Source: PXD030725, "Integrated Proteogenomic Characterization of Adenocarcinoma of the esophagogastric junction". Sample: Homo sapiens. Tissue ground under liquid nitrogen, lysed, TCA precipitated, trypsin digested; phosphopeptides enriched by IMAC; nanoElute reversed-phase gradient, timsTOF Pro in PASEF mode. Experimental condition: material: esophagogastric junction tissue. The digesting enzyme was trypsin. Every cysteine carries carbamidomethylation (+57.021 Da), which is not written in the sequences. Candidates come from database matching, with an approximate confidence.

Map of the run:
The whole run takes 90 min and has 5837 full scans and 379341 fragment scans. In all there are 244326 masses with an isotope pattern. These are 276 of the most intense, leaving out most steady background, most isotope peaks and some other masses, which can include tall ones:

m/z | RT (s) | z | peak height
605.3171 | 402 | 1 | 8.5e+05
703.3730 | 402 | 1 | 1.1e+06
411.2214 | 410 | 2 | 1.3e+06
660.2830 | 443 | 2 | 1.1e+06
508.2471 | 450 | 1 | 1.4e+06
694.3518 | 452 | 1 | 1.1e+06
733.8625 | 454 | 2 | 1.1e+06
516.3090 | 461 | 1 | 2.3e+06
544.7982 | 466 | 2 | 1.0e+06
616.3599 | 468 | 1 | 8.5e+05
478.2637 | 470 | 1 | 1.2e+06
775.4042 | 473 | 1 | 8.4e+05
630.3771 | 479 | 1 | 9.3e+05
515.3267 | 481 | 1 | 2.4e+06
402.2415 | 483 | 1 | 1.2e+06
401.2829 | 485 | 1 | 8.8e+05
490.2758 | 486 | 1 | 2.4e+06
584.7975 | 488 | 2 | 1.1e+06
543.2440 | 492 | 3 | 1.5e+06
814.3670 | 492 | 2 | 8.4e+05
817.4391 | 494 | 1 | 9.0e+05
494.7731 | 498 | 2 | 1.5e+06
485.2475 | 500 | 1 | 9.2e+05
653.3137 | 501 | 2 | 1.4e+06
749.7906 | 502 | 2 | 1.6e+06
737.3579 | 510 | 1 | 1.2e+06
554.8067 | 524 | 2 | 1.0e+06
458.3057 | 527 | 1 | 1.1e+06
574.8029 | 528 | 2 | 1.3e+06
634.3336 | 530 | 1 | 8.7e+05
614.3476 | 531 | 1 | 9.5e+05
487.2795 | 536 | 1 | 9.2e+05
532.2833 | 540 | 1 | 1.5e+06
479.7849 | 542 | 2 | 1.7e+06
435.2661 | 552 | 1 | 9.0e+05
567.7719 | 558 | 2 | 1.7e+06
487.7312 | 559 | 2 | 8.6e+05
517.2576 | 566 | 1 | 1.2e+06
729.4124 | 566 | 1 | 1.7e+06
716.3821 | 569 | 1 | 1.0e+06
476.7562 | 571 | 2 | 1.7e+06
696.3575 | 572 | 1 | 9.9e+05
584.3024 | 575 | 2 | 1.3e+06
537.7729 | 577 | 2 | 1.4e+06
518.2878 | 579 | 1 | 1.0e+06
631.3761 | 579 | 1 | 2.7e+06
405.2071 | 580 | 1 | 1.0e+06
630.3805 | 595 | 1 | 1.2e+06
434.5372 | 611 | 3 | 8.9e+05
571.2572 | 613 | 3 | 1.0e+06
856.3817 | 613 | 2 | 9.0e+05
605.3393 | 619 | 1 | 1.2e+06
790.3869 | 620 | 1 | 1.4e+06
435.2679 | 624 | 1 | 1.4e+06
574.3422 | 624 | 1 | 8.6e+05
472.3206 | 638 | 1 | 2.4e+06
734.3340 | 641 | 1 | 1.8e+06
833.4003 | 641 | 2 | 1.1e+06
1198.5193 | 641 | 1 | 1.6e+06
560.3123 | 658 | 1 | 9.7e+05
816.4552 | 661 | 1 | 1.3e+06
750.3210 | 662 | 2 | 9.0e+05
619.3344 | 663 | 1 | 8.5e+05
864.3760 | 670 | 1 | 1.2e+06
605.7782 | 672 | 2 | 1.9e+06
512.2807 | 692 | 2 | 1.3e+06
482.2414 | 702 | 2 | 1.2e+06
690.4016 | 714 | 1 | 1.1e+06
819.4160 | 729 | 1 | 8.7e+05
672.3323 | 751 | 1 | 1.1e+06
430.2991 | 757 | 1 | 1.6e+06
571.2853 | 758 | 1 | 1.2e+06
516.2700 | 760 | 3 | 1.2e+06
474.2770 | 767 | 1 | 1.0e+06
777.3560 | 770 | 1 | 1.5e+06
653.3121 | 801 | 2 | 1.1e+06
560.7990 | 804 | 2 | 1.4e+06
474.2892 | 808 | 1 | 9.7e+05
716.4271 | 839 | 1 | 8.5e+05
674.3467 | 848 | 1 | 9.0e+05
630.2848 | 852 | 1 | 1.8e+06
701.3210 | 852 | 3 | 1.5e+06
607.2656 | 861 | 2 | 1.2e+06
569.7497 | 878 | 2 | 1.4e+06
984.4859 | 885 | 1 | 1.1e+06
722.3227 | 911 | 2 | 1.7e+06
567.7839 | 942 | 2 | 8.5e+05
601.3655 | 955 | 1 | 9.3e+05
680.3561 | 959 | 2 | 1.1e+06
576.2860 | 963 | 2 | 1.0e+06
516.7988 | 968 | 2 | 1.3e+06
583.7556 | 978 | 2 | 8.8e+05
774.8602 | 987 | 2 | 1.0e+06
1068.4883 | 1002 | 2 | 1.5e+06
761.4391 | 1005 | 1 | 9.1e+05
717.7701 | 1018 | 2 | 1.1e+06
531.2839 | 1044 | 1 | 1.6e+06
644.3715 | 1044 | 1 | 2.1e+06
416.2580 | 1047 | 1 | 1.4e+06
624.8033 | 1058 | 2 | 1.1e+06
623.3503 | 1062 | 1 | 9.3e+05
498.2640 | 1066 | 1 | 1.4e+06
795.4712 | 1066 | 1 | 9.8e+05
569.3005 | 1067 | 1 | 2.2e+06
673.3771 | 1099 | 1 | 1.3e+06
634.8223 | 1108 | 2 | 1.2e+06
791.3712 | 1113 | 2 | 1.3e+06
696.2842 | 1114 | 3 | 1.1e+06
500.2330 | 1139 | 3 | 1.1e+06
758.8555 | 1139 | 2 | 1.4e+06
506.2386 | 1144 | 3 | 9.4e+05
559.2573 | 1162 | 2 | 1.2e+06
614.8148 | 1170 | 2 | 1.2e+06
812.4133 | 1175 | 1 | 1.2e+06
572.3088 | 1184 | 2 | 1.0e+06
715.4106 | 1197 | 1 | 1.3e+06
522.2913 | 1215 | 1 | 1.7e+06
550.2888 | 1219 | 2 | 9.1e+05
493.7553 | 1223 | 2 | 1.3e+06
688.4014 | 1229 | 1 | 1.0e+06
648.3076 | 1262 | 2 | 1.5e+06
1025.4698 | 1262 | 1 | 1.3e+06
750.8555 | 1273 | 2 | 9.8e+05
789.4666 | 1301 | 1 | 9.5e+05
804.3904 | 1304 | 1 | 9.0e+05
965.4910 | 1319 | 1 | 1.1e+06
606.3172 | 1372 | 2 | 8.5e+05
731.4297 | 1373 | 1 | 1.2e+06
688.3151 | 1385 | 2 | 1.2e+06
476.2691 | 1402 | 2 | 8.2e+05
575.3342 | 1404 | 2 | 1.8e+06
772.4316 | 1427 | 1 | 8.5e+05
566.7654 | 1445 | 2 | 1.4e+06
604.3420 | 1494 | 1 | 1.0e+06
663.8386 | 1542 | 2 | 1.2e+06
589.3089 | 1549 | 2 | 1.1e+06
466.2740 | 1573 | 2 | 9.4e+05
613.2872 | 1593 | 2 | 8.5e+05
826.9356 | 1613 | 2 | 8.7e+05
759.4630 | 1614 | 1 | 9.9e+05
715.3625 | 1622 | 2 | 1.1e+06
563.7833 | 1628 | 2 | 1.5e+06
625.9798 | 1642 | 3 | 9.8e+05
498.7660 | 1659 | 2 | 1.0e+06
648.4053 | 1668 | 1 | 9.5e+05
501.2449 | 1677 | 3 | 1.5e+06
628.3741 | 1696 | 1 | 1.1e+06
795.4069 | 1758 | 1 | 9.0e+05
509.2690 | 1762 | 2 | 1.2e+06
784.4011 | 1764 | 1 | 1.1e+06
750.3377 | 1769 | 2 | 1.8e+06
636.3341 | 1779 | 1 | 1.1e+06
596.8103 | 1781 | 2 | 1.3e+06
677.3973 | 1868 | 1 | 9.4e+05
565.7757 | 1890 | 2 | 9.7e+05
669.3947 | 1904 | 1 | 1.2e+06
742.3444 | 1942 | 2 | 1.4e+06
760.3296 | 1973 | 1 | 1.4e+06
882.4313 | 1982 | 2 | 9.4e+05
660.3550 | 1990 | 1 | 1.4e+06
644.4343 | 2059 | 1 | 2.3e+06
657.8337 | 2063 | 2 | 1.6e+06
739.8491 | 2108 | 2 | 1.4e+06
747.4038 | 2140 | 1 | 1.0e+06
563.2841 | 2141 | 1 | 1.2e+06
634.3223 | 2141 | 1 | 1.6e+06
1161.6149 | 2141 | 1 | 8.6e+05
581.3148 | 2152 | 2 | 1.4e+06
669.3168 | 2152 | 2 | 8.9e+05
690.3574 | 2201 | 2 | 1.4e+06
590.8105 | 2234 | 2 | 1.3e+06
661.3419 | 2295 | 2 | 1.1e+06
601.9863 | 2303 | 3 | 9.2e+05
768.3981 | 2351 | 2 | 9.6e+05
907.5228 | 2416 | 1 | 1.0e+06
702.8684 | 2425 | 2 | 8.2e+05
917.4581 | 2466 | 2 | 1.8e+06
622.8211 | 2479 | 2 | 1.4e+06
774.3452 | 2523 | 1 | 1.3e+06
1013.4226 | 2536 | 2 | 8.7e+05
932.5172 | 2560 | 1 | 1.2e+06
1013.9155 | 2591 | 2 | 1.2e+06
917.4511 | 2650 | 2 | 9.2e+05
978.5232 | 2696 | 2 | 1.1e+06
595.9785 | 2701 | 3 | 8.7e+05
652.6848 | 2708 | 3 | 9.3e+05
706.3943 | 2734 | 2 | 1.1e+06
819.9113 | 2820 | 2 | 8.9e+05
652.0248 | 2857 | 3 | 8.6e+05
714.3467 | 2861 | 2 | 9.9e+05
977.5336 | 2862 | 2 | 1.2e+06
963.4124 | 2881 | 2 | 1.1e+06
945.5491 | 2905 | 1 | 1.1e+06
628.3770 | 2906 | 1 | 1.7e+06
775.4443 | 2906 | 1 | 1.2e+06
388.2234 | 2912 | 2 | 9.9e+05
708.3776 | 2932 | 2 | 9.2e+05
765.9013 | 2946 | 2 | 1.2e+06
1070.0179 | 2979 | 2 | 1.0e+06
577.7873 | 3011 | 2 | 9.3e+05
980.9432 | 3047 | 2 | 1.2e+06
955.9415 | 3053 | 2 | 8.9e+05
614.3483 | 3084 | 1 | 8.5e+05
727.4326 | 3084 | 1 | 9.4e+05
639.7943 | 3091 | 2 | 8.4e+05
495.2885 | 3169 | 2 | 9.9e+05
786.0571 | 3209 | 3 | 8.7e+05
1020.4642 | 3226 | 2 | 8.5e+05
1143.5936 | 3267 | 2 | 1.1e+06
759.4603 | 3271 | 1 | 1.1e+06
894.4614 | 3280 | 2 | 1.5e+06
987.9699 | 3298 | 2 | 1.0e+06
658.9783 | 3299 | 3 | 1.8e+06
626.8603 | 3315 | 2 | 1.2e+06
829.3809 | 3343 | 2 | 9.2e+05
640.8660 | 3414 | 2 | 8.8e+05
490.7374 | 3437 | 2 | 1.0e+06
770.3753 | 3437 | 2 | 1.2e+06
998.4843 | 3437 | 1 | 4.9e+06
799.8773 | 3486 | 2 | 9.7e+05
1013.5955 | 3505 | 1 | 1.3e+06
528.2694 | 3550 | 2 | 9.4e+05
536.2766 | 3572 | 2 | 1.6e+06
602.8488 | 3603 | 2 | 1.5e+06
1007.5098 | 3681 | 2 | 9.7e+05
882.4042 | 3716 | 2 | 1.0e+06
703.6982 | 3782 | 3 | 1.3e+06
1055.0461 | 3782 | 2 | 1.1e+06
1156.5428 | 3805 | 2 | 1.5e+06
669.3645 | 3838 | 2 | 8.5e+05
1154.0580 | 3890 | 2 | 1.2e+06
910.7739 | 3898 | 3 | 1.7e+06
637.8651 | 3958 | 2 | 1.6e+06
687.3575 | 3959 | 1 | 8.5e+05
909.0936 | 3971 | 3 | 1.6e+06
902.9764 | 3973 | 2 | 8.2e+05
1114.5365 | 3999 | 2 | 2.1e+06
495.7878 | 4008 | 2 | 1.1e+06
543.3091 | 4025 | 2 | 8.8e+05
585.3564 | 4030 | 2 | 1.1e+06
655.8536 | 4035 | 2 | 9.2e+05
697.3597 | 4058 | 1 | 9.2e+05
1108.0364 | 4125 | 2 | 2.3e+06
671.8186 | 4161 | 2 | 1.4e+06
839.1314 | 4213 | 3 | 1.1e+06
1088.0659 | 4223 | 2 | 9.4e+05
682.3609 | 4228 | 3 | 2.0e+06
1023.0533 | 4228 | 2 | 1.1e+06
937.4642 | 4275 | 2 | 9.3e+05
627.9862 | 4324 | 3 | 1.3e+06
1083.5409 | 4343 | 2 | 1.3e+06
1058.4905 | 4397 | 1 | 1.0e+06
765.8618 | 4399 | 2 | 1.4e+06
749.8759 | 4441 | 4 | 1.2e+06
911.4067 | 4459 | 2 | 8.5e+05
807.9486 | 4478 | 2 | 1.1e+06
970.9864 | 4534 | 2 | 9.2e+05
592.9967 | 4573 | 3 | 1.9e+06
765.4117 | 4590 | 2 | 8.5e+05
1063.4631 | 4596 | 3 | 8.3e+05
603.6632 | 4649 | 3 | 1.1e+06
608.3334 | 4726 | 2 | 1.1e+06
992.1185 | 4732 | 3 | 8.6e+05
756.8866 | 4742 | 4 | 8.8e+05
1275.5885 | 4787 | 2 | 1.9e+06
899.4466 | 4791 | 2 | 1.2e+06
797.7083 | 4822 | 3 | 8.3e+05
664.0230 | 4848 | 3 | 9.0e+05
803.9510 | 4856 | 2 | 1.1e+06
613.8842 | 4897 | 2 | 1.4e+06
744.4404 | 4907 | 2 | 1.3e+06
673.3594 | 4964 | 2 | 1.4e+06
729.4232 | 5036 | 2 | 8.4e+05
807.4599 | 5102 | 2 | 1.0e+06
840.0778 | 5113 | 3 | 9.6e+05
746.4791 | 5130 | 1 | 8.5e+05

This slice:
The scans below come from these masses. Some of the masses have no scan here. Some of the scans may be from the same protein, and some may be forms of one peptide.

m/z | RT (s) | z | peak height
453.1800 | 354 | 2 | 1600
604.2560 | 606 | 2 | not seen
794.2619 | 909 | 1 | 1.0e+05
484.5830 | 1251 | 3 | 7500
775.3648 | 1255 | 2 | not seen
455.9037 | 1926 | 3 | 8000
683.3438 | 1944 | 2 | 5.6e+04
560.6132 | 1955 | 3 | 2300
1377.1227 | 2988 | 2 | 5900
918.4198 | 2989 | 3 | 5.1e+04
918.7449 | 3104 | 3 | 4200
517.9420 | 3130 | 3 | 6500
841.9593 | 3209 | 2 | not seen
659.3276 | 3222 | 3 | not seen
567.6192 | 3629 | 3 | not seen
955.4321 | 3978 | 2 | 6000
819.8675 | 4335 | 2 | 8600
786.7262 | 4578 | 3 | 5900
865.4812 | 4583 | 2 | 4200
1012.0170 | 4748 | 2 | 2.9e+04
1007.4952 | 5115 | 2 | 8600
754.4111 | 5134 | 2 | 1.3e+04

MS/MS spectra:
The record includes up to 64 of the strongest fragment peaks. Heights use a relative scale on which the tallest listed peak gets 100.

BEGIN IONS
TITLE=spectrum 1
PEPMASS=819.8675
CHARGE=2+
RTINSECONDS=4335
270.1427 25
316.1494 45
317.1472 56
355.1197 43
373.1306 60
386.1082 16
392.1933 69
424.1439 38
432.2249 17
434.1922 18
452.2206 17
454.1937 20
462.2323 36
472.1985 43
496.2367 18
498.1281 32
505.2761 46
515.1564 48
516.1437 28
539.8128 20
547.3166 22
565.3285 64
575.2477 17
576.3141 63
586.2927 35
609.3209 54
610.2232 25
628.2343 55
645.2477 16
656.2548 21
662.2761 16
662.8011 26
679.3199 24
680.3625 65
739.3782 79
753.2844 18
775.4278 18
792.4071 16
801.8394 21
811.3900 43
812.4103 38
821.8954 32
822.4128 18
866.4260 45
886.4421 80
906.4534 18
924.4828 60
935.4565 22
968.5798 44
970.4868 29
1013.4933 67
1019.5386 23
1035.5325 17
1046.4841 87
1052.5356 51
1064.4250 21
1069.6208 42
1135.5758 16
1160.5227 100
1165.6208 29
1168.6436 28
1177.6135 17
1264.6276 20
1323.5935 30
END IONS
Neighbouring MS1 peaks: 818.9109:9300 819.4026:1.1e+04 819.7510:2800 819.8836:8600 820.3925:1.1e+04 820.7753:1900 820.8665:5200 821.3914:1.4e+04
Top hit: SDLYNCFYAIMNK (0.99)
From: TBC1 domain family member 23 (TBC1D23, Q9NUY8)
Ions assigned: 316.1494 b3 | 392.1933 y3 | 505.2761 y4 | 575.2477 b5-H2O | 576.3141 y5 | 739.3782 y6 | 753.2844 b6 | 886.4421 y7 | 1046.4841 y8 | 1160.5227 y9 | 1323.5935 y10

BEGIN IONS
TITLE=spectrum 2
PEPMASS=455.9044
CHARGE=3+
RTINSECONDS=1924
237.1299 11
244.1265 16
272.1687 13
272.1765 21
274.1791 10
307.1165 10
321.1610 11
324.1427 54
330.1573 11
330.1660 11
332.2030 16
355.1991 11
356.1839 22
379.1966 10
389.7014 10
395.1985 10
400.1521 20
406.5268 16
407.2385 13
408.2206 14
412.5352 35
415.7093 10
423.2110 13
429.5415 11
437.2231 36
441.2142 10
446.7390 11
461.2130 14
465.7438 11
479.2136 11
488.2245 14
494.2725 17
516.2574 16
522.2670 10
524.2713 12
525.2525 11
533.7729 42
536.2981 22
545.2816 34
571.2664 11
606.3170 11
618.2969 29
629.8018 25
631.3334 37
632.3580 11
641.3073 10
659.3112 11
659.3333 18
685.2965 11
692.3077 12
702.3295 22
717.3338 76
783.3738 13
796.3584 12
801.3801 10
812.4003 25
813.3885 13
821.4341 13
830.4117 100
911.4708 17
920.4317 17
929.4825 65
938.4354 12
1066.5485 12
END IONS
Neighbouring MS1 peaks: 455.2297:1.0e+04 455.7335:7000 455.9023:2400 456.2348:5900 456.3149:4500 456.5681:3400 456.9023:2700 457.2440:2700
Top hit: IWHVIGDHFNK (0.99)
From: Brefeldin A-inhibited guanine nucleotide-exchange protein 2 (ARFGEF2, Q9Y6D5)
Ions assigned: 244.1265 y2-NH3 | 272.1765 a2 | 324.1427 int(WH) | 356.1839 y9^3 | 407.2385 int(HVIG) | 408.2206 y3 | 415.7093 y7^2 | 423.2110 int(WHV) | 437.2231 b3 | 525.2525 y9-NH3^2 | 533.7729 y9^2 | 536.2981 b4 | 545.2816 y4 | 618.2969 y10-NH3^2 | 717.3338 y6 | 812.4003 y7-H2O | 813.3885 y7-NH3 | 821.4341 b7 | 830.4117 y7 | 911.4708 y8-H2O | 929.4825 y8 | 1066.5485 y9

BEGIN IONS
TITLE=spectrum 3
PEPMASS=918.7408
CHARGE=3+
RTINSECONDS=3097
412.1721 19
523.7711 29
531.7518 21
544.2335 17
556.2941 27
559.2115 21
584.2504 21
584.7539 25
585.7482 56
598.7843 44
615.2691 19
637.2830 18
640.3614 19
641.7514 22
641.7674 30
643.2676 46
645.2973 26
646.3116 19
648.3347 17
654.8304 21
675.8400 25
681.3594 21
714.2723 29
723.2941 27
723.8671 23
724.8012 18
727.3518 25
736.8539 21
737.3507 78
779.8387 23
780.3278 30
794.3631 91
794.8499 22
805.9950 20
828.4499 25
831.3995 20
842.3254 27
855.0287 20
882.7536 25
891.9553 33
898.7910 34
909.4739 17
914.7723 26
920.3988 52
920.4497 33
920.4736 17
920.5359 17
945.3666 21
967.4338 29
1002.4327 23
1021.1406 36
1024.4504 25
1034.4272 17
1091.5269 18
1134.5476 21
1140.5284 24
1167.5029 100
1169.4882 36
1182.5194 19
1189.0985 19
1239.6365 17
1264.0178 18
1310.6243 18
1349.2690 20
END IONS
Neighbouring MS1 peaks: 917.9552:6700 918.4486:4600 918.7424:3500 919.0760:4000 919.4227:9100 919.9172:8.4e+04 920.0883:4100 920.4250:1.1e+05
Top hit: AKPEGALQNN[Deamidated]DGLYDPDCDESGLFK (0.35); or AKPEGALQN[Deamidated]NDGLYDPDCDESGLFK (0.05); or anything else (0.60)
These differ only in where the modification sits.
From: Epithelial cell adhesion molecule (EPCAM, P16422), if the peptide is right
Ions assigned (top candidate): 584.2504 y10^2 | 584.7539 y10^2 13C | 598.7843 b12^2 | 641.7674 y11^2 | 646.3116 b13-H2O^2 | 723.2941 y12^2 | 736.8539 b14^2 | 779.8387 y13^2 | 794.3631 b15^2 | 909.4739 b9 | 1167.5029 y10

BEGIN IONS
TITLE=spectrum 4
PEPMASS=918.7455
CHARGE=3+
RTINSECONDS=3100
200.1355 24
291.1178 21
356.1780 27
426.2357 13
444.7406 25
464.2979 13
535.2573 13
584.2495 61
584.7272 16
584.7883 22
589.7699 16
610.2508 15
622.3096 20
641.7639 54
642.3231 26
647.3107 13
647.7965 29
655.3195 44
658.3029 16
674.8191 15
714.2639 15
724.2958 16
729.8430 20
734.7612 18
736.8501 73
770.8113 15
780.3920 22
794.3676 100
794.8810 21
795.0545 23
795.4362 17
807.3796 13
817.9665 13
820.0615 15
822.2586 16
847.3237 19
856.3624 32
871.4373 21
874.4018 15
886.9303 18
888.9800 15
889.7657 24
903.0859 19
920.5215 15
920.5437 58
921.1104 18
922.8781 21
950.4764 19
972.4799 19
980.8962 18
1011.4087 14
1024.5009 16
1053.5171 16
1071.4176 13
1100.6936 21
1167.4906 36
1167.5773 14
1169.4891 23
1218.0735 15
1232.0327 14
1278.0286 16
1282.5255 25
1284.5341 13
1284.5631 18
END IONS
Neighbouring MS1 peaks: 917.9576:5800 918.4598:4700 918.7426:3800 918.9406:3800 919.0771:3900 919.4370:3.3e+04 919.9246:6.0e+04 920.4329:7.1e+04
Top hit: AKPEGALQNN[Deamidated]DGLYDPDCDESGLFK (0.40); or AKPEGALQN[Deamidated]NDGLYDPDCDESGLFK (0.25); or anything else (0.35)
These differ only in where the modification sits.
From: Epithelial cell adhesion molecule (EPCAM, P16422), if the peptide is right
Ions assigned (top candidate): 200.1355 b2 | 426.2357 b4 | 584.2495 y10^2 | 589.7699 b12-H2O^2 | 641.7639 y11^2 | 655.3195 b13^2 | 736.8501 b14^2 | 794.3676 b15^2 | 795.4362 b8 | 1024.5009 b10 | 1167.4906 y10 | 1278.0286 y23^2 | 1282.5255 y11

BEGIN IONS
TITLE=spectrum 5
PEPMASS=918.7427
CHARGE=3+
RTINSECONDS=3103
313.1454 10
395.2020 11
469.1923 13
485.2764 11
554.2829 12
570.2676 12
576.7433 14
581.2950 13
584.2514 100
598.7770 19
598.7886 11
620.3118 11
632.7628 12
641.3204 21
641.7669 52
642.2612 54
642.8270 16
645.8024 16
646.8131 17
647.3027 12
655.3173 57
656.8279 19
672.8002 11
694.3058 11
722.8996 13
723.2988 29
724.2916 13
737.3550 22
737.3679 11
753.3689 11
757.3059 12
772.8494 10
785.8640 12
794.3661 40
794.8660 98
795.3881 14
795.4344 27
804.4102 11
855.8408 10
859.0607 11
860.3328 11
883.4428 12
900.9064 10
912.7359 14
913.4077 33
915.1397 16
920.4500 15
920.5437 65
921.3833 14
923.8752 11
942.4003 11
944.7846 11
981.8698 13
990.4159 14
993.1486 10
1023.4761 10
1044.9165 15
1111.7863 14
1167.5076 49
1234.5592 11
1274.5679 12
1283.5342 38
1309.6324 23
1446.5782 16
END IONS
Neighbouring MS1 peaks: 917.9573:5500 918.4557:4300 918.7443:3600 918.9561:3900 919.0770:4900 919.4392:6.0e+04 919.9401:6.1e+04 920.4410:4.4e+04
Top hit: AKPEGALQN[Deamidated]NDGLYDPDCDESGLFK (0.45); or AKPEGALQNN[Deamidated]DGLYDPDCDESGLFK (0.40); or anything else (0.15)
These differ only in where the modification sits.
From: Epithelial cell adhesion molecule (EPCAM, P16422)
Ions assigned (top candidate): 554.2829 b6 | 570.2676 b11^2 | 584.2514 y10^2 | 598.7770 b12^2 | 632.7628 y11-H2O^2 | 641.7669 y11^2 | 646.8131 b13-NH3^2 | 655.3173 b13^2 | 723.2988 y12^2 | 785.8640 b15-NH3^2 | 794.3661 b15^2 | 795.3881 y7 | 795.4344 b8 | 912.7359 precursor-H2O^3 | 1167.5076 y10 | 1309.6324 b13

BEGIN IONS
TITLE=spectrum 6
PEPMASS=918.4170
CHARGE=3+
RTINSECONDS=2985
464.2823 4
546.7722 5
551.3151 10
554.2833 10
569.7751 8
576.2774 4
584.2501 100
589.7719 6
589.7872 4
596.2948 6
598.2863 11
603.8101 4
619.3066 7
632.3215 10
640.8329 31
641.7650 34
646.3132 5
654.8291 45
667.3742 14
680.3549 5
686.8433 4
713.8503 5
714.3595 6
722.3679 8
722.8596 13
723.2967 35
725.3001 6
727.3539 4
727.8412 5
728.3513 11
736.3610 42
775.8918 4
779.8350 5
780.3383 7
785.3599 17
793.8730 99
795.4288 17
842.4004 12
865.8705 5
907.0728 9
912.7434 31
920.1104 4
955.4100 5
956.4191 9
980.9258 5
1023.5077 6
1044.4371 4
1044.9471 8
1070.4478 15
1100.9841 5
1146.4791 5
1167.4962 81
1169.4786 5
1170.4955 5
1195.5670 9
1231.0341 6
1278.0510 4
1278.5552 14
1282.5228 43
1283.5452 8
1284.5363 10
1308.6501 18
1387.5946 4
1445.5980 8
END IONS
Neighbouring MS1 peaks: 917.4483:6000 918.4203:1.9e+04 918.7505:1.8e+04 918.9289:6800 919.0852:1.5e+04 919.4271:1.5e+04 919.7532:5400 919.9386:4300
Top hit: AKPEGALQNNDGLYDPDCDESGLFK (0.99)
From: Epithelial cell adhesion molecule (EPCAM, P16422)
Ions assigned: 464.2823 y4 | 551.3151 y5 | 569.7751 b11^2 | 584.2501 y10^2 | 589.7719 b12-NH3^2 | 598.2863 b12^2 | 641.7650 y11^2 | 646.3132 b13-NH3^2 | 654.8291 b13^2 | 667.3742 b7 | 680.3549 y6 | 723.2967 y12^2 | 727.3539 b14-H2O^2 | 727.8412 b14-NH3^2 | 736.3610 b14^2 | 779.8350 y13^2 | 780.3383 y13^2 13C | 785.3599 b15-NH3^2 | 793.8730 b15^2 | 795.4288 b8 | 842.4004 b16^2 | 865.8705 y15^2 | 912.7434 precursor-NH3^3 | 955.4100 y8 | 1023.5077 b10 | 1070.4478 y9 | 1167.4962 y10 | 1195.5670 b12 | 1282.5228 y11 | 1308.6501 b13 | 1445.5980 y12

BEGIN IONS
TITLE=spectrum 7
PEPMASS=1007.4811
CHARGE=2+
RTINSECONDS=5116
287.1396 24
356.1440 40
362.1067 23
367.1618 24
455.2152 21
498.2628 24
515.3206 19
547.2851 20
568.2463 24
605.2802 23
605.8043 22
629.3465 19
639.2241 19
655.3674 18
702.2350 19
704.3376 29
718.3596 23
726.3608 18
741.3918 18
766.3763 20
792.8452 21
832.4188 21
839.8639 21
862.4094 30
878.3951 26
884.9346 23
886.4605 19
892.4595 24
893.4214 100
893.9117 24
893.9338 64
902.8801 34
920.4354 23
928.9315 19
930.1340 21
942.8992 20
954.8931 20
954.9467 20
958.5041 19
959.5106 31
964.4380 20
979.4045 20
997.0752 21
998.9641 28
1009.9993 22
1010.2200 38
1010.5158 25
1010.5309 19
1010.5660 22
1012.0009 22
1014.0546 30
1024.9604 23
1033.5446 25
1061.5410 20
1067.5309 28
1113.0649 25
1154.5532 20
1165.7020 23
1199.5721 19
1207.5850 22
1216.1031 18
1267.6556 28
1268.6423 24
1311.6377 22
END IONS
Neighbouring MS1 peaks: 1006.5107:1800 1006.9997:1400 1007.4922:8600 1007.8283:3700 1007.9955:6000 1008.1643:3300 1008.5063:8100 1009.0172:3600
Top hit: DLPEEYLSSIYEEIEGK (0.90)
From: Brefeldin A-inhibited guanine nucleotide-exchange protein 2 (ARFGEF2, Q9Y6D5)
Ions assigned: 455.2152 b4 | 704.3376 y6 | 893.4214 y15^2 | 998.9641 precursor-NH3^2 | 1067.5309 y9 | 1154.5532 y10 | 1267.6556 y11

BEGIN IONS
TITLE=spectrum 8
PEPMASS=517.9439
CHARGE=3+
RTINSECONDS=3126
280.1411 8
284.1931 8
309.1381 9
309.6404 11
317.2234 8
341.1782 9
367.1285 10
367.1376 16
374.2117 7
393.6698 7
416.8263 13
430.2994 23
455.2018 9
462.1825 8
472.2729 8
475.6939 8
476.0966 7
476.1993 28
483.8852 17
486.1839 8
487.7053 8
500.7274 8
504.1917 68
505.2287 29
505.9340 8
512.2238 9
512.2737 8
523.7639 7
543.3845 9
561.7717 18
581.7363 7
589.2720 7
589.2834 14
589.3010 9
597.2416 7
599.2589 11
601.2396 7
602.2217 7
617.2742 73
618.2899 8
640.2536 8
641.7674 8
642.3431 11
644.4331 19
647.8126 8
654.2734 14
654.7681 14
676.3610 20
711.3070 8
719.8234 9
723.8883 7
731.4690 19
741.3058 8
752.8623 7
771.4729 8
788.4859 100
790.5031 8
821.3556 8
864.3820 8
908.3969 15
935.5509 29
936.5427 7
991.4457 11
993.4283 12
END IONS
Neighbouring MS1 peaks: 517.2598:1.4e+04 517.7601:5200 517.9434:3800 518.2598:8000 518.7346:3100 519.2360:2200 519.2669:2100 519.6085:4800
Top hit: DNHHLFGSTLLGIK (0.99)
From: TBC1 domain family member 23 (TBC1D23, Q9NUY8)
Ions assigned: 309.1381 b5^2 | 317.2234 y3 | 367.1376 b3 | 430.2994 y4 | 476.1993 a4 | 486.1839 b4-H2O | 504.1917 b4 | 505.2287 b9^2 | 512.2737 precursor-NH3^3 | 543.3845 y5 | 561.7717 b10^2 | 589.2834 a5 | 599.2589 b5-H2O | 617.2742 b5 | 644.4331 y6 | 731.4690 y7 | 771.4729 y8-NH3 | 788.4859 y8 | 821.3556 b7 | 908.3969 b8 | 935.5509 y9 | 991.4457 b9-H2O

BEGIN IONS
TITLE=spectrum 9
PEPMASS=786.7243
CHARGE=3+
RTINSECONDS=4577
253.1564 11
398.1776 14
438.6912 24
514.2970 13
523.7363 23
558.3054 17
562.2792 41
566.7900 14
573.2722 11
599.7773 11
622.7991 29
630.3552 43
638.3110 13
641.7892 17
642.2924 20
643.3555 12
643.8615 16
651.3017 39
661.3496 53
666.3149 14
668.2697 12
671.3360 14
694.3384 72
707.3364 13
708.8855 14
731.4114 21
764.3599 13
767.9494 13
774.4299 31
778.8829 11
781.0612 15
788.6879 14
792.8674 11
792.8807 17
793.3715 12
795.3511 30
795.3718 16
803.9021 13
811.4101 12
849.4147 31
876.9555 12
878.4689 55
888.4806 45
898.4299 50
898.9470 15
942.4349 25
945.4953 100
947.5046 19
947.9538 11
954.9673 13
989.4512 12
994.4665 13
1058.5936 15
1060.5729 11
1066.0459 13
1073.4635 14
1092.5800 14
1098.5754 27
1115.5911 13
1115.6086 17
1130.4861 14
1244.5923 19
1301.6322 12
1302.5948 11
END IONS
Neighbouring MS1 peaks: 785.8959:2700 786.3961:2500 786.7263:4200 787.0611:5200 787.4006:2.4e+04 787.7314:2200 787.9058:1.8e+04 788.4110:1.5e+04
Top hit: GHTLAGEEFMGLGLGNLVSGGVDK (0.99)
From: Brefeldin A-inhibited guanine nucleotide-exchange protein 2 (ARFGEF2, Q9Y6D5)
Ions assigned: 398.1776 b8^2 | 558.3054 y12^2 | 562.2792 y6 | 641.7892 b13-H2O^2 | 642.2924 b13-H2O^2 13C | 643.3555 y14^2 | 643.8615 y14^2 13C | 661.3496 y7 | 666.3149 b7 | 707.3364 b14^2 | 708.8855 y15^2 | 774.4299 y8 | 781.0612 precursor-NH3^3 | 792.8807 b16^2 | 795.3718 b8 | 849.4147 b17^2 | 888.4806 y9 | 898.9470 b18^2 | 942.4349 b9 | 945.4953 y10 | 1058.5936 y11 | 1073.4635 b10 | 1098.5754 y12-NH3 | 1115.6086 y12 | 1130.4861 b11

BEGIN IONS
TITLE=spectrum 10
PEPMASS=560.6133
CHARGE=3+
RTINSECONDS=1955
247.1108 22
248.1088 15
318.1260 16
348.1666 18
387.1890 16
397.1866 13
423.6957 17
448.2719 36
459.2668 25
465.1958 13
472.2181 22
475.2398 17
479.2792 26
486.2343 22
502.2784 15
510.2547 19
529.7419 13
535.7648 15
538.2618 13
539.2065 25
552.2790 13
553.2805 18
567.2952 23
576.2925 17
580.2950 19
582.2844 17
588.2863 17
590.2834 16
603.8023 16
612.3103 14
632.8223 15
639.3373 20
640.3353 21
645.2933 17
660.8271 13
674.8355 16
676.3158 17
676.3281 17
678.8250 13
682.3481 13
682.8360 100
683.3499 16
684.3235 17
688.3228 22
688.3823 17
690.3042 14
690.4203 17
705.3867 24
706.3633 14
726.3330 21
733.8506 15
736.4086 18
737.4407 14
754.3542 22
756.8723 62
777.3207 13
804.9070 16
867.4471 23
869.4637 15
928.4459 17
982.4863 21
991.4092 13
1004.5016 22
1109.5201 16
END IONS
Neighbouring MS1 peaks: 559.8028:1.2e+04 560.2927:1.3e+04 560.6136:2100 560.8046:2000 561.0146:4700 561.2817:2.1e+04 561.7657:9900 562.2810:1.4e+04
Top hit: APFTSATHLDHVRPM (0.99)
From: Brefeldin A-inhibited guanine nucleotide-exchange protein 2 (ARFGEF2, Q9Y6D5)
Ions assigned: 247.1108 y2 | 486.2343 b5-H2O | 502.2784 y4 | 553.2805 y9^2 | 639.3373 y5 | 676.3281 b7 | 682.8360 y12^2 | 804.9070 y14^2 | 867.4471 y7 | 1004.5016 y8

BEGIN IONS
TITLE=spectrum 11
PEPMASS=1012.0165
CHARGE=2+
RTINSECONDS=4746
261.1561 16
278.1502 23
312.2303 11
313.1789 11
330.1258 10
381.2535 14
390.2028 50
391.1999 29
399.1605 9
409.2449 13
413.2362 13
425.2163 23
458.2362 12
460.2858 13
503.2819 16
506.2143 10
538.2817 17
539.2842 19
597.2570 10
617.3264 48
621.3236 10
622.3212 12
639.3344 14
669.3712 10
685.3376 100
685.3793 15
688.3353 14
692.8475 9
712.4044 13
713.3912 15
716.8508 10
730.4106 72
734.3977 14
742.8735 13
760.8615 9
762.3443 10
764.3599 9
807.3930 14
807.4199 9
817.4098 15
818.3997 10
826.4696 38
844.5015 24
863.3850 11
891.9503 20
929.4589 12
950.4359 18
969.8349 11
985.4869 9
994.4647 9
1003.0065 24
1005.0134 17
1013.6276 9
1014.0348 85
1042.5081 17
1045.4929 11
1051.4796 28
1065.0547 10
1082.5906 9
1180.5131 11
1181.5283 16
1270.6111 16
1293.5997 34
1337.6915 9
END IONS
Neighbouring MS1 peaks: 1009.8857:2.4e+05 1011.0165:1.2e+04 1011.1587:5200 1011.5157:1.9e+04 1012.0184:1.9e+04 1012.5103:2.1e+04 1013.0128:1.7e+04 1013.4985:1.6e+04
Top hit: EIFLNILETSTSSFEHR (0.99)
From: Brefeldin A-inhibited guanine nucleotide-exchange protein 2 (ARFGEF2, Q9Y6D5)
Ions assigned: 390.2028 b3 | 503.2819 b4 | 617.3264 b5 | 712.4044 b6-H2O | 713.3912 b6-NH3 | 730.4106 b6 | 760.8615 y13^2 | 762.3443 y6 | 817.4098 y14^2 | 826.4696 b7-NH3 | 863.3850 y7 | 950.4359 y8 | 1003.0065 precursor-H2O^2 | 1051.4796 y9 | 1180.5131 y10 | 1293.5997 y11

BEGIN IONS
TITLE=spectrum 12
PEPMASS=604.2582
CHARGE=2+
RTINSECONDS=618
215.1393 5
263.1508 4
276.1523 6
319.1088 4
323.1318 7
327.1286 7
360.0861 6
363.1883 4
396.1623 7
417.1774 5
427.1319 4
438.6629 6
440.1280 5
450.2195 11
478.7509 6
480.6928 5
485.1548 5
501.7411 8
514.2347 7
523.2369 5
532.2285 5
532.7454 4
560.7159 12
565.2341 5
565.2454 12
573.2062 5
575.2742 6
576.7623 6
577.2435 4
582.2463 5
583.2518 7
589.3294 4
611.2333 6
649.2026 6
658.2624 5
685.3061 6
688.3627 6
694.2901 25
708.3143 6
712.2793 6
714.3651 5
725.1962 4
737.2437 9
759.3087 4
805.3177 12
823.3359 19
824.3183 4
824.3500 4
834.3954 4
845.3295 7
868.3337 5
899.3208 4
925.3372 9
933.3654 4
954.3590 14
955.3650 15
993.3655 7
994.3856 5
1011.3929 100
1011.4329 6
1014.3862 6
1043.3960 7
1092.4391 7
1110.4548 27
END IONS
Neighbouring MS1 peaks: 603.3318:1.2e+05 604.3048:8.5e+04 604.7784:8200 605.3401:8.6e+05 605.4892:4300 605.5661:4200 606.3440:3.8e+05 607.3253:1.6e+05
Top hit: PVGMEEDSSEK (0.99)
From: Brefeldin A-inhibited guanine nucleotide-exchange protein 2 (ARFGEF2, Q9Y6D5)
Ions assigned: 276.1523 y2 | 363.1883 y3 | 417.1774 int(VGME) | 450.2195 y4 | 514.2347 b5 | 565.2454 y5 | 694.2901 y6 | 805.3177 y7-H2O | 823.3359 y7 | 845.3295 b8 | 954.3590 y8 | 955.3650 y8 13C | 993.3655 y9-H2O | 994.3856 y9-NH3 | 1011.3929 y9 | 1043.3960 b10-H2O | 1092.4391 y10-H2O | 1110.4548 y10

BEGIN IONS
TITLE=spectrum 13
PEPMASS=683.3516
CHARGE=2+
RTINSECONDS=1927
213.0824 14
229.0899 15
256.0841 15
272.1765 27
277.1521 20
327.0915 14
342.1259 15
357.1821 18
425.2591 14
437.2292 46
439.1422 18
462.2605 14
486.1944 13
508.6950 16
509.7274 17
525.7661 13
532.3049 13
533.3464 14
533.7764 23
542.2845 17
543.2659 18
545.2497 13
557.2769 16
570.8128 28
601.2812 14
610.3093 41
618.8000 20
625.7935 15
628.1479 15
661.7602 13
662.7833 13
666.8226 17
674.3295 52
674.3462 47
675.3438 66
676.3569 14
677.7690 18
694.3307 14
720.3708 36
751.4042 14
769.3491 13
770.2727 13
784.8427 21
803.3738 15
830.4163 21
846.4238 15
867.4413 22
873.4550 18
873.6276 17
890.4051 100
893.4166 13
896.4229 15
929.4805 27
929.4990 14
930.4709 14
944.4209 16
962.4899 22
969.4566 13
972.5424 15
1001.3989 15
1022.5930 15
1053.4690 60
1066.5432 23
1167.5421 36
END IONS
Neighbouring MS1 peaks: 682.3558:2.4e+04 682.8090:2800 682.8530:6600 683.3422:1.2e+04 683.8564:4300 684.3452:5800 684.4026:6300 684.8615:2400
Same neutral mass as scan 2, in a different charge state and at about the same time. Shared peaks include that scan's b3, y7, y8, y9 and y9^2.
Top hit: IWHVIGDHFNK (0.65); or VVIYSEPDVSEK with an M+1 precursor (0.05); or anything else (0.30)
Another sequence also explains some of the peaks.
From: Brefeldin A-inhibited guanine nucleotide-exchange protein 2 (ARFGEF2, Q9Y6D5), if the peptide is right
Ions assigned (top candidate): 272.1765 a2 | 437.2292 b3 | 533.7764 y9^2 | 610.3093 b10^2 | 674.3462 precursor-H2O^2 | 830.4163 y7 | 929.4805 y8 | 1066.5432 y9

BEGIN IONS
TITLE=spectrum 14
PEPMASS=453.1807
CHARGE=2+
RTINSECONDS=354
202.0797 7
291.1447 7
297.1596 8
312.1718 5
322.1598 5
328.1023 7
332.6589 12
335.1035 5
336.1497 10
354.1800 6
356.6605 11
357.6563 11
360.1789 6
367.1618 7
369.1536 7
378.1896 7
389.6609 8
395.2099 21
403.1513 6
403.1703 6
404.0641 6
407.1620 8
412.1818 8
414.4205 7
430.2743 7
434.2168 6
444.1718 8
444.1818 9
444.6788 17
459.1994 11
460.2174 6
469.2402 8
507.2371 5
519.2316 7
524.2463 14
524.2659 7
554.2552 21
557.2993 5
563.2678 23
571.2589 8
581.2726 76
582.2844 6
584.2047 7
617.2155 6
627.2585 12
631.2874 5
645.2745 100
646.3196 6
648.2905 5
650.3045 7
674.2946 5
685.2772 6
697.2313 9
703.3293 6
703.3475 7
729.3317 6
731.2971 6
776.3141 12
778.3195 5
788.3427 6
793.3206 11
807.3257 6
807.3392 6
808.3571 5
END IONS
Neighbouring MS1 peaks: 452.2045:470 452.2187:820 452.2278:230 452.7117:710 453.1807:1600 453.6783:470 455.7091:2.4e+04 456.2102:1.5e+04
Top hit: EMGEM[Oxidation]HR (0.85); or anything else (0.15)
From: Epithelial cell adhesion molecule (EPCAM, P16422)
Ions assigned: 312.1718 y2 | 444.1818 precursor-H2O^2 | 444.6788 precursor-NH3^2 | 627.2585 y5-H2O | 645.2745 y5 | 776.3141 y6

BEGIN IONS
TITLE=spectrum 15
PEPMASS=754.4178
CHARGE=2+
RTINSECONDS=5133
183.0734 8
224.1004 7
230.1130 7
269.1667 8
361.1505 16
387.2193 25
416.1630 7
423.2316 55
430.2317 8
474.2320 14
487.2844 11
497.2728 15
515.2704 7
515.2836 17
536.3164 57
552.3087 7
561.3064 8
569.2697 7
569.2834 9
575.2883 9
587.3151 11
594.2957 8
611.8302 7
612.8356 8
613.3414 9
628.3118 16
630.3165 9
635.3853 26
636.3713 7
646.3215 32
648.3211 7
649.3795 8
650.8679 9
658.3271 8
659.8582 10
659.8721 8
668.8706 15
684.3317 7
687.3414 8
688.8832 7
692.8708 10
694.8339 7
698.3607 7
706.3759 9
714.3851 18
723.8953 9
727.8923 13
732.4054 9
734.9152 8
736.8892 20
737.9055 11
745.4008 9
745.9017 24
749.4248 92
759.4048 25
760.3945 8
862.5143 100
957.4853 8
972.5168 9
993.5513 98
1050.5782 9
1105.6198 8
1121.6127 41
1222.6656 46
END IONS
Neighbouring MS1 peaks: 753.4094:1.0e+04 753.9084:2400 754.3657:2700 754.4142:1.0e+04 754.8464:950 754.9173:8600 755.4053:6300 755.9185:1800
Top hit: ATLTQMLNVIFTR (0.99)
From: Brefeldin A-inhibited guanine nucleotide-exchange protein 2 (ARFGEF2, Q9Y6D5)
Ions assigned: 230.1130 int(TQ) | 361.1505 int(TQM) | 387.2193 b4 | 423.2316 y3 | 487.2844 a5 | 497.2728 y8^2 | 515.2836 b5 | 536.3164 y4 | 552.3087 y9-H2O^2 | 561.3064 y9^2 | 611.8302 y10^2 | 628.3118 b6-H2O | 635.3853 y5 | 646.3215 b6 | 659.8582 y11-NH3^2 | 732.4054 y6-NH3 | 745.4008 precursor-H2O^2 | 745.9017 precursor-NH3^2 | 749.4248 y6 | 759.4048 b7 | 862.5143 y7 | 972.5168 b9 | 993.5513 y8 | 1121.6127 y9 | 1222.6656 y10

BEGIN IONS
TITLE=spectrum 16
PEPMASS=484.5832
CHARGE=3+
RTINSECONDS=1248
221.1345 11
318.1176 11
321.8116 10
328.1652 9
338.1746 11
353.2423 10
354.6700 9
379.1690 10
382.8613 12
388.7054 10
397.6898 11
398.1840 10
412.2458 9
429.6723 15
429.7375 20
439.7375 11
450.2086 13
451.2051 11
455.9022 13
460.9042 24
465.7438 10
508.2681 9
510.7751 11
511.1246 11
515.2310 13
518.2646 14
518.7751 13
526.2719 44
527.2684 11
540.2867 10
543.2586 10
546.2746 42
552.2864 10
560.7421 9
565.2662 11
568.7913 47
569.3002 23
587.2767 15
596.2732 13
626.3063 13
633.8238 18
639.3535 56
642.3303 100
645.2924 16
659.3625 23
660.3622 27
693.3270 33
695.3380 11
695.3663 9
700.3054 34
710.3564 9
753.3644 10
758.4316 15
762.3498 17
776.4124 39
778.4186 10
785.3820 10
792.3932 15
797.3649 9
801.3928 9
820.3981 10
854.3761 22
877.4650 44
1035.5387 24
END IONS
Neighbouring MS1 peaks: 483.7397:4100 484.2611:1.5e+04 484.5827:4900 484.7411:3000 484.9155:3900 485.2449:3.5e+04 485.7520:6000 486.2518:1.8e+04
Against scan 10, the neutral mass is about 228.09 Da lighter. Shifted by that mass, divided by the ion's charge: scan 10's y7 to 639.3535 (y5 here), y8 to 776.4124 (y6 here), y12^2 to 568.7913 (y10^2 here).
Top hit: APFTSATHLDHVR (0.99)
From: Brefeldin A-inhibited guanine nucleotide-exchange protein 2 (ARFGEF2, Q9Y6D5)
Ions assigned: 388.7054 y6^2 | 460.9042 y12^3 | 465.7438 y8-H2O^2 | 508.2681 y4-H2O | 518.2646 y9^2 | 526.2719 y4 | 568.7913 y10^2 | 633.8238 y11-NH3^2 | 639.3535 y5 | 642.3303 y11^2 | 776.4124 y6 | 877.4650 y7 | 1035.5387 y9

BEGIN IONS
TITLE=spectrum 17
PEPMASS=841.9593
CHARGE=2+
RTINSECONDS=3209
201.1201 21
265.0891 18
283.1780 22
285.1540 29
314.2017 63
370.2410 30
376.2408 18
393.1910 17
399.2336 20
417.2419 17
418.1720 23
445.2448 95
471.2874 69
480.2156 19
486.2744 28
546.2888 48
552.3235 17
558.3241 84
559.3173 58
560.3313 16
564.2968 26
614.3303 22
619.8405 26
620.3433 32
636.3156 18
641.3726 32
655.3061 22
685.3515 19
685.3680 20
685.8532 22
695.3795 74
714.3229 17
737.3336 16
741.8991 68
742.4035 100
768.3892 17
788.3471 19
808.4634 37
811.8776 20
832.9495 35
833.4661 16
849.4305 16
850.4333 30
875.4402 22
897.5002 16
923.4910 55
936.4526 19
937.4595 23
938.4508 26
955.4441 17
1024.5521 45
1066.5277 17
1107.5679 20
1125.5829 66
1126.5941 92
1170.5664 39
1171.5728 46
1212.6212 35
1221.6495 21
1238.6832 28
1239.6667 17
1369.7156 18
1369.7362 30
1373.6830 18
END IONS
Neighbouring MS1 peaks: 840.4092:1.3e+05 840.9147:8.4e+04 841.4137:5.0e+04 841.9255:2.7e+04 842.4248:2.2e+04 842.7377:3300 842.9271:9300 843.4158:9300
Top hit: SIIMLTTDLHSPQVK (0.99)
From: Brefeldin A-inhibited guanine nucleotide-exchange protein 2 (ARFGEF2, Q9Y6D5) (or a close relative)
Ions assigned: 201.1201 b2 | 314.2017 b3 | 445.2448 b4 | 471.2874 y4 | 558.3241 b5 | 619.8405 y11^2 | 620.3433 y11^2 13C | 641.3726 b6-H2O | 685.3680 y12^2 | 695.3795 y6 | 741.8991 y13^2 | 742.4035 b7-H2O | 808.4634 y7 | 832.9495 precursor-H2O^2 | 875.4402 b8 | 923.4910 y8 | 1024.5521 y9 | 1107.5679 b10-H2O | 1125.5829 b10 | 1126.5941 b10 13C | 1212.6212 b11 | 1221.6495 y11-NH3 | 1238.6832 y11 | 1369.7156 y12

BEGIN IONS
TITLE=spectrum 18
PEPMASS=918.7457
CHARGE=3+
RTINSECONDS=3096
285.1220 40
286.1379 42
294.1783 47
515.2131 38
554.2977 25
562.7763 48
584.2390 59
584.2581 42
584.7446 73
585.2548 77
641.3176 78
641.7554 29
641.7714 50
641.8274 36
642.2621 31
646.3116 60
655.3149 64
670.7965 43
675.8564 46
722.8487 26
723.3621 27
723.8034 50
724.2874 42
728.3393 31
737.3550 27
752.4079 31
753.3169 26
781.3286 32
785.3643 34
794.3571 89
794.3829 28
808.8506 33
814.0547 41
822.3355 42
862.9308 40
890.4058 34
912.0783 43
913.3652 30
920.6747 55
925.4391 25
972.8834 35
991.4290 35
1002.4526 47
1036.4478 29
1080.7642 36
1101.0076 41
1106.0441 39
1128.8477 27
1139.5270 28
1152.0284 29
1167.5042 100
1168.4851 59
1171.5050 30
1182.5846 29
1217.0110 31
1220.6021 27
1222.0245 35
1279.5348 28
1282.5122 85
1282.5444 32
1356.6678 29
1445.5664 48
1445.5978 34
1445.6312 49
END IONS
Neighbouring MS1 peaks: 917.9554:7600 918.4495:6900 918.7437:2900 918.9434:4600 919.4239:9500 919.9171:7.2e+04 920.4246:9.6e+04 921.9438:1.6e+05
Top hit: AKPEGALQNN[Deamidated]DGLYDPDCDESGLFK (0.30); or AKPEGALQN[Deamidated]NDGLYDPDCDESGLFK (0.25); or AKPEGALQ[Deamidated]NNDGLYDPDCDESGLFK (0.05); or anything else (0.40)
These differ only in where the modification sits.
From: Epithelial cell adhesion molecule (EPCAM, P16422), if the peptide is right
Ions assigned (top candidate): 286.1379 int(DGL) | 294.1783 y2 | 554.2977 b6 | 584.2581 y10^2 | 641.7714 y11^2 | 646.3116 b13-H2O^2 | 655.3149 b13^2 | 728.3393 b14-NH3^2 | 785.3643 b15-H2O^2 | 794.3571 b15^2 | 1139.5270 b11 | 1167.5042 y10 | 1222.0245 b23-H2O^2 | 1282.5122 y11 | 1445.5978 y12

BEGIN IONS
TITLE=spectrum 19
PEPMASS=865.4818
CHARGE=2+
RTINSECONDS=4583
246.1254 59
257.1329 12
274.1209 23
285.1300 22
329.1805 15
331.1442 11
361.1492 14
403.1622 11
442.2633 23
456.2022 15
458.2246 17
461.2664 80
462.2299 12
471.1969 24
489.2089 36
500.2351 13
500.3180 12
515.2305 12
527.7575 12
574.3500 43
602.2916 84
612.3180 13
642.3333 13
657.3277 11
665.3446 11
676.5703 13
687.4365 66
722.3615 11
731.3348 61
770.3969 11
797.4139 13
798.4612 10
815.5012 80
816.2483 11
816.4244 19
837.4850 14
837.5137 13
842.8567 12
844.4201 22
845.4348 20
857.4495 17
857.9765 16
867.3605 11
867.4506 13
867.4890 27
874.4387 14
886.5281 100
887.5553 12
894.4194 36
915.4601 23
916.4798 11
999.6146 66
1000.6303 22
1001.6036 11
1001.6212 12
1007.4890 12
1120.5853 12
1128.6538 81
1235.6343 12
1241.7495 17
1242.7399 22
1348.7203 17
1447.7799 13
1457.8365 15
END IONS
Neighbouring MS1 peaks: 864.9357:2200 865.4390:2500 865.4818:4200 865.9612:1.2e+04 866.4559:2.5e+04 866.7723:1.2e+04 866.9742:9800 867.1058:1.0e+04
Top hit: CISQLELAQLIGTGVK (0.99)
From: Brefeldin A-inhibited guanine nucleotide-exchange protein 2 (ARFGEF2, Q9Y6D5) (or a close relative)
Ions assigned: 246.1254 a2 | 274.1209 b2 | 329.1805 int(ISQ) | 361.1492 b3 | 442.2633 int(ISQL) | 458.2246 int(SQLE) | 461.2664 y5 | 471.1969 b4-H2O | 489.2089 b4 | 500.3180 y10^2 | 574.3500 y6 | 602.2916 b5 | 687.4365 y7 | 731.3348 b6 | 798.4612 y8-NH3 | 815.5012 y8 | 816.4244 a7 | 844.4201 b7 | 886.5281 y9 | 915.4601 b8 | 999.6146 y10 | 1128.6538 y11 | 1241.7495 y12

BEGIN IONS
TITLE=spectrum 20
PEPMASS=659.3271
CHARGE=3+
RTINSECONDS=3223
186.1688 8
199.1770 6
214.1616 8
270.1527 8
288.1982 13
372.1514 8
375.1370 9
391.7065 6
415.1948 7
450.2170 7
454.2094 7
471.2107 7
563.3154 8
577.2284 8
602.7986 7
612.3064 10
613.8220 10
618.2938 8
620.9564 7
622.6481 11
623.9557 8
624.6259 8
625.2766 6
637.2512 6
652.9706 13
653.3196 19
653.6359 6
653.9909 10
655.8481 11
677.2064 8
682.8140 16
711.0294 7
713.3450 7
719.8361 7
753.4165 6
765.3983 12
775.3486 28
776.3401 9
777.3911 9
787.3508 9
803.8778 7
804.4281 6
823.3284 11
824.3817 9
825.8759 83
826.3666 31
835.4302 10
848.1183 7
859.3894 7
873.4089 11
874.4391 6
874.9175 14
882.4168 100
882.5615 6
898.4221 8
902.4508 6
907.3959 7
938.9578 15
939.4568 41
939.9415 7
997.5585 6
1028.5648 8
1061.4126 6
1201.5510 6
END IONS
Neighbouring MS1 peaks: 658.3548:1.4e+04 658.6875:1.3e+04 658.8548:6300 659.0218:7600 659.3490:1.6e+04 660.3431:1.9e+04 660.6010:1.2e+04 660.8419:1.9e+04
Top hit: VLLTWRPVGMEEDSSEK (0.90)
From: Brefeldin A-inhibited guanine nucleotide-exchange protein 2 (ARFGEF2, Q9Y6D5)
Ions assigned: 450.2170 y4 | 653.3196 precursor-H2O^3 | 775.3486 y13^2 | 823.3284 y7 | 825.8759 y14^2 | 873.4089 y15-H2O^2 | 882.4168 y15^2 | 938.9578 y16^2

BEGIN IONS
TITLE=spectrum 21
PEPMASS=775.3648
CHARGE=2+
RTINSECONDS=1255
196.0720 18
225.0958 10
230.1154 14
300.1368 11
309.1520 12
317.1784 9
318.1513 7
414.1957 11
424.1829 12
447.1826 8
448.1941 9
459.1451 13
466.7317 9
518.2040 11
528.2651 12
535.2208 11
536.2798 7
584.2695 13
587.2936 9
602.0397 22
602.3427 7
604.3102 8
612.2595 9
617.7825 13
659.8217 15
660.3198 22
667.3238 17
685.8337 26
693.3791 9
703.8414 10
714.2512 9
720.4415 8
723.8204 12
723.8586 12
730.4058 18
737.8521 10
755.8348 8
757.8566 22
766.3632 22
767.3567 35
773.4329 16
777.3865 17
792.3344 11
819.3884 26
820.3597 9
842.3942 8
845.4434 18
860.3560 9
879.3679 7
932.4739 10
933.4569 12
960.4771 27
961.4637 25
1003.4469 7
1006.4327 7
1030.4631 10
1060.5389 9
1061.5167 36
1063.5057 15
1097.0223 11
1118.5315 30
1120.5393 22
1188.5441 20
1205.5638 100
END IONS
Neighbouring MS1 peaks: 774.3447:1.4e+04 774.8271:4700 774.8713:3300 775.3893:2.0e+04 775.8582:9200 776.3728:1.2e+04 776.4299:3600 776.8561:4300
Top hit: GSSLSGTDDGAQEVVK (0.99)
From: Brefeldin A-inhibited guanine nucleotide-exchange protein 2 (ARFGEF2, Q9Y6D5)
Ions assigned: 414.1957 b5-H2O | 602.3427 y5 | 659.8217 y13^2 | 660.3198 y13^2 13C | 730.4058 y7 | 737.8521 y15-H2O^2 | 766.3632 precursor-H2O^2 | 845.4434 y8 | 960.4771 y9 | 1061.5167 y10 | 1118.5315 y11 | 1188.5441 y12-NH3 | 1205.5638 y12

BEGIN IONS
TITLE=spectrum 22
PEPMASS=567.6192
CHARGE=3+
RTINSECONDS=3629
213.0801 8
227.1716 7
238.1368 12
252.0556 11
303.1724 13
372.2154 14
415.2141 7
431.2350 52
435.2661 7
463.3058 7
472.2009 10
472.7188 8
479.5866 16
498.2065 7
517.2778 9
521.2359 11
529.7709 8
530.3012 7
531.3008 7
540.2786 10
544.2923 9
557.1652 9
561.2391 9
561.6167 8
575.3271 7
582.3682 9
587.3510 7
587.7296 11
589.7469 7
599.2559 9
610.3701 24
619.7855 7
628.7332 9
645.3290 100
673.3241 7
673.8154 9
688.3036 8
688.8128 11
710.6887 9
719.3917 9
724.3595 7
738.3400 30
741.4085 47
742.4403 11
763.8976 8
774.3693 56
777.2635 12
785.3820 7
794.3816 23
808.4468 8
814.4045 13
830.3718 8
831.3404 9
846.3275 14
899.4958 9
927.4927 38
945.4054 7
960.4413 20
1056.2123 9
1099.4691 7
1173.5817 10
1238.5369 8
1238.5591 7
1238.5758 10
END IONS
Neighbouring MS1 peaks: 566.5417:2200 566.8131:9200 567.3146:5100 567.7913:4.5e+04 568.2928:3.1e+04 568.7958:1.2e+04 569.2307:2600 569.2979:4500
Top hit: IIVHFMWEDVQQR (0.99)
From: Ubiquinol-cytochrome c reductase complex assembly factor 1 (UQCC1, Q9NVA1)
Ions assigned: 227.1716 b2 | 303.1724 y2 | 431.2350 y3 | 463.3058 b4 | 472.2009 int(EDVQ) | 530.3012 y4 | 561.6167 precursor-H2O^3 | 610.3701 b5 | 619.7855 y9^2 | 645.3290 y5 | 688.3036 y10^2 | 741.4085 b6 | 774.3693 y6 | 785.3820 y12-H2O^2 | 794.3816 y12^2 | 899.4958 a7 | 927.4927 b7 | 960.4413 y7 | 1238.5591 y9

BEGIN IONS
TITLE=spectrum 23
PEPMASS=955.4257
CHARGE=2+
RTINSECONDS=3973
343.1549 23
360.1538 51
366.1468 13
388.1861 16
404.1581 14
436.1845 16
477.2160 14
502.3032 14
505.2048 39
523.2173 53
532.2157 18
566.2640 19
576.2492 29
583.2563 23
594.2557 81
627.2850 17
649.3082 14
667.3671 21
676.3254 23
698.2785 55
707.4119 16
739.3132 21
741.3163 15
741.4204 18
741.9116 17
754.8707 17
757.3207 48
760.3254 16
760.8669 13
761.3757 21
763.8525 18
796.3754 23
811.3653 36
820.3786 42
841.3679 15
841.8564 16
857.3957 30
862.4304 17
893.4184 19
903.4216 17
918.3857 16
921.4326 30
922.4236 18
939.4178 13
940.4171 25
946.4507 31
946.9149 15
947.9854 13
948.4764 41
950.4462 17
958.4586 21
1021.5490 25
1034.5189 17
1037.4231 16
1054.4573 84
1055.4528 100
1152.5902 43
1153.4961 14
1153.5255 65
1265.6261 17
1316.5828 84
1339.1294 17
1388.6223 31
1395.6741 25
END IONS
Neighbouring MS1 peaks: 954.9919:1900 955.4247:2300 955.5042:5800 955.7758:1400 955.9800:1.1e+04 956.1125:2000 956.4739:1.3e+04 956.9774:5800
Top hit: EVMYAYVDQLDFCEK (0.99)
From: Brefeldin A-inhibited guanine nucleotide-exchange protein 2 (ARFGEF2, Q9Y6D5)
Ions assigned: 360.1538 b3 | 366.1468 int(MYA) | 436.1845 y3 | 505.2048 b4-H2O | 523.2173 b4 | 566.2640 a5 | 576.2492 b5-H2O | 583.2563 y4 | 594.2557 b5 | 698.2785 y5 | 739.3132 b6-H2O | 757.3207 b6 | 811.3653 y6 | 841.3679 y13^2 | 939.4178 y7 | 946.9149 precursor-NH3^2 | 1037.4231 y8-NH3 | 1054.4573 y8 | 1055.4528 y8 13C | 1153.5255 y9 | 1316.5828 y10
Probably mixed in: M[Oxidation]QQQLDEYQELLDIK, charge 2, m/z 955.47; its peaks: 404.1581 b3 | 532.2157 b4 | 760.3254 b6 | 1021.5490 y8 | 1265.6261 y10

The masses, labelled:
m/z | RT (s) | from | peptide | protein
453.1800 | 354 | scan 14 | EMGEM[Oxidation]HR | EPCAM
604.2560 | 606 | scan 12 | PVGMEEDSSEK | ARFGEF2
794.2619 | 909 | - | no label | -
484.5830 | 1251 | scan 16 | APFTSATHLDHVR | ARFGEF2
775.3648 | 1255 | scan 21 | GSSLSGTDDGAQEVVK | ARFGEF2
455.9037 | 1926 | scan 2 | IWHVIGDHFNK | ARFGEF2
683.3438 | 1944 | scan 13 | IWHVIGDHFNK (uncertain) | ARFGEF2, if the peptide is right
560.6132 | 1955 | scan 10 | APFTSATHLDHVRPM | ARFGEF2
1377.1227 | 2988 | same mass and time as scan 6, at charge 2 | AKPEGALQNNDGLYDPDCDESGLFK | EPCAM
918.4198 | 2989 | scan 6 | AKPEGALQNNDGLYDPDCDESGLFK | EPCAM
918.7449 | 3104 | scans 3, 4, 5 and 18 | AKPEGALQN[Deamidated]NDGLYDPDCDESGLFK (site uncertain) | EPCAM
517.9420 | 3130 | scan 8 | DNHHLFGSTLLGIK | TBC1D23
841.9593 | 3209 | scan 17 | SIIMLTTDLHSPQVK | ARFGEF2 (or a close relative)
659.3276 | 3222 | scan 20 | VLLTWRPVGMEEDSSEK | ARFGEF2
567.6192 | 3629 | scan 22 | IIVHFMWEDVQQR | UQCC1
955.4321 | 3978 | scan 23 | EVMYAYVDQLDFCEK | ARFGEF2
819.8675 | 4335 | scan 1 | SDLYNCFYAIMNK | TBC1D23
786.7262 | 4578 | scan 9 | GHTLAGEEFMGLGLGNLVSGGVDK | ARFGEF2
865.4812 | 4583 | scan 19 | CISQLELAQLIGTGVK | ARFGEF2 (or a close relative)
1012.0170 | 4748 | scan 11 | EIFLNILETSTSSFEHR | ARFGEF2
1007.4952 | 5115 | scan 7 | DLPEEYLSSIYEEIEGK | ARFGEF2
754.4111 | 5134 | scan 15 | ATLTQMLNVIFTR | ARFGEF2

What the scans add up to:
- Scans 1 and 8: 2 peptides of TBC1 domain family member 23 (TBC1D23, Q9NUY8). These scans cover residues 143-155 and 293-306 of its 699 residues.
- Scans 2, 7, 9, 10, 11, 12, 15, 16, 17, 19, 20, 21 and 23: 13 peptides of Brefeldin A-inhibited guanine nucleotide-exchange protein 2 (ARFGEF2, Q9Y6D5). These scans cover residues 184-196, 275-290, 480-496, 706-720, 775-789, 809-825, 879-893, 995-1010, 1027-1050, 1134-1144 and 1485-1501 of its 1785 residues. 2 of the peptides could also come from a close relative. Scan 13 may belong here too.
- Scans 5, 6 and 14: 2 peptides of Epithelial cell adhesion molecule (EPCAM, P16422). These scans cover residues 82-106 and 304-310 of its 314 residues. Scans 3, 4 and 18 may belong here too.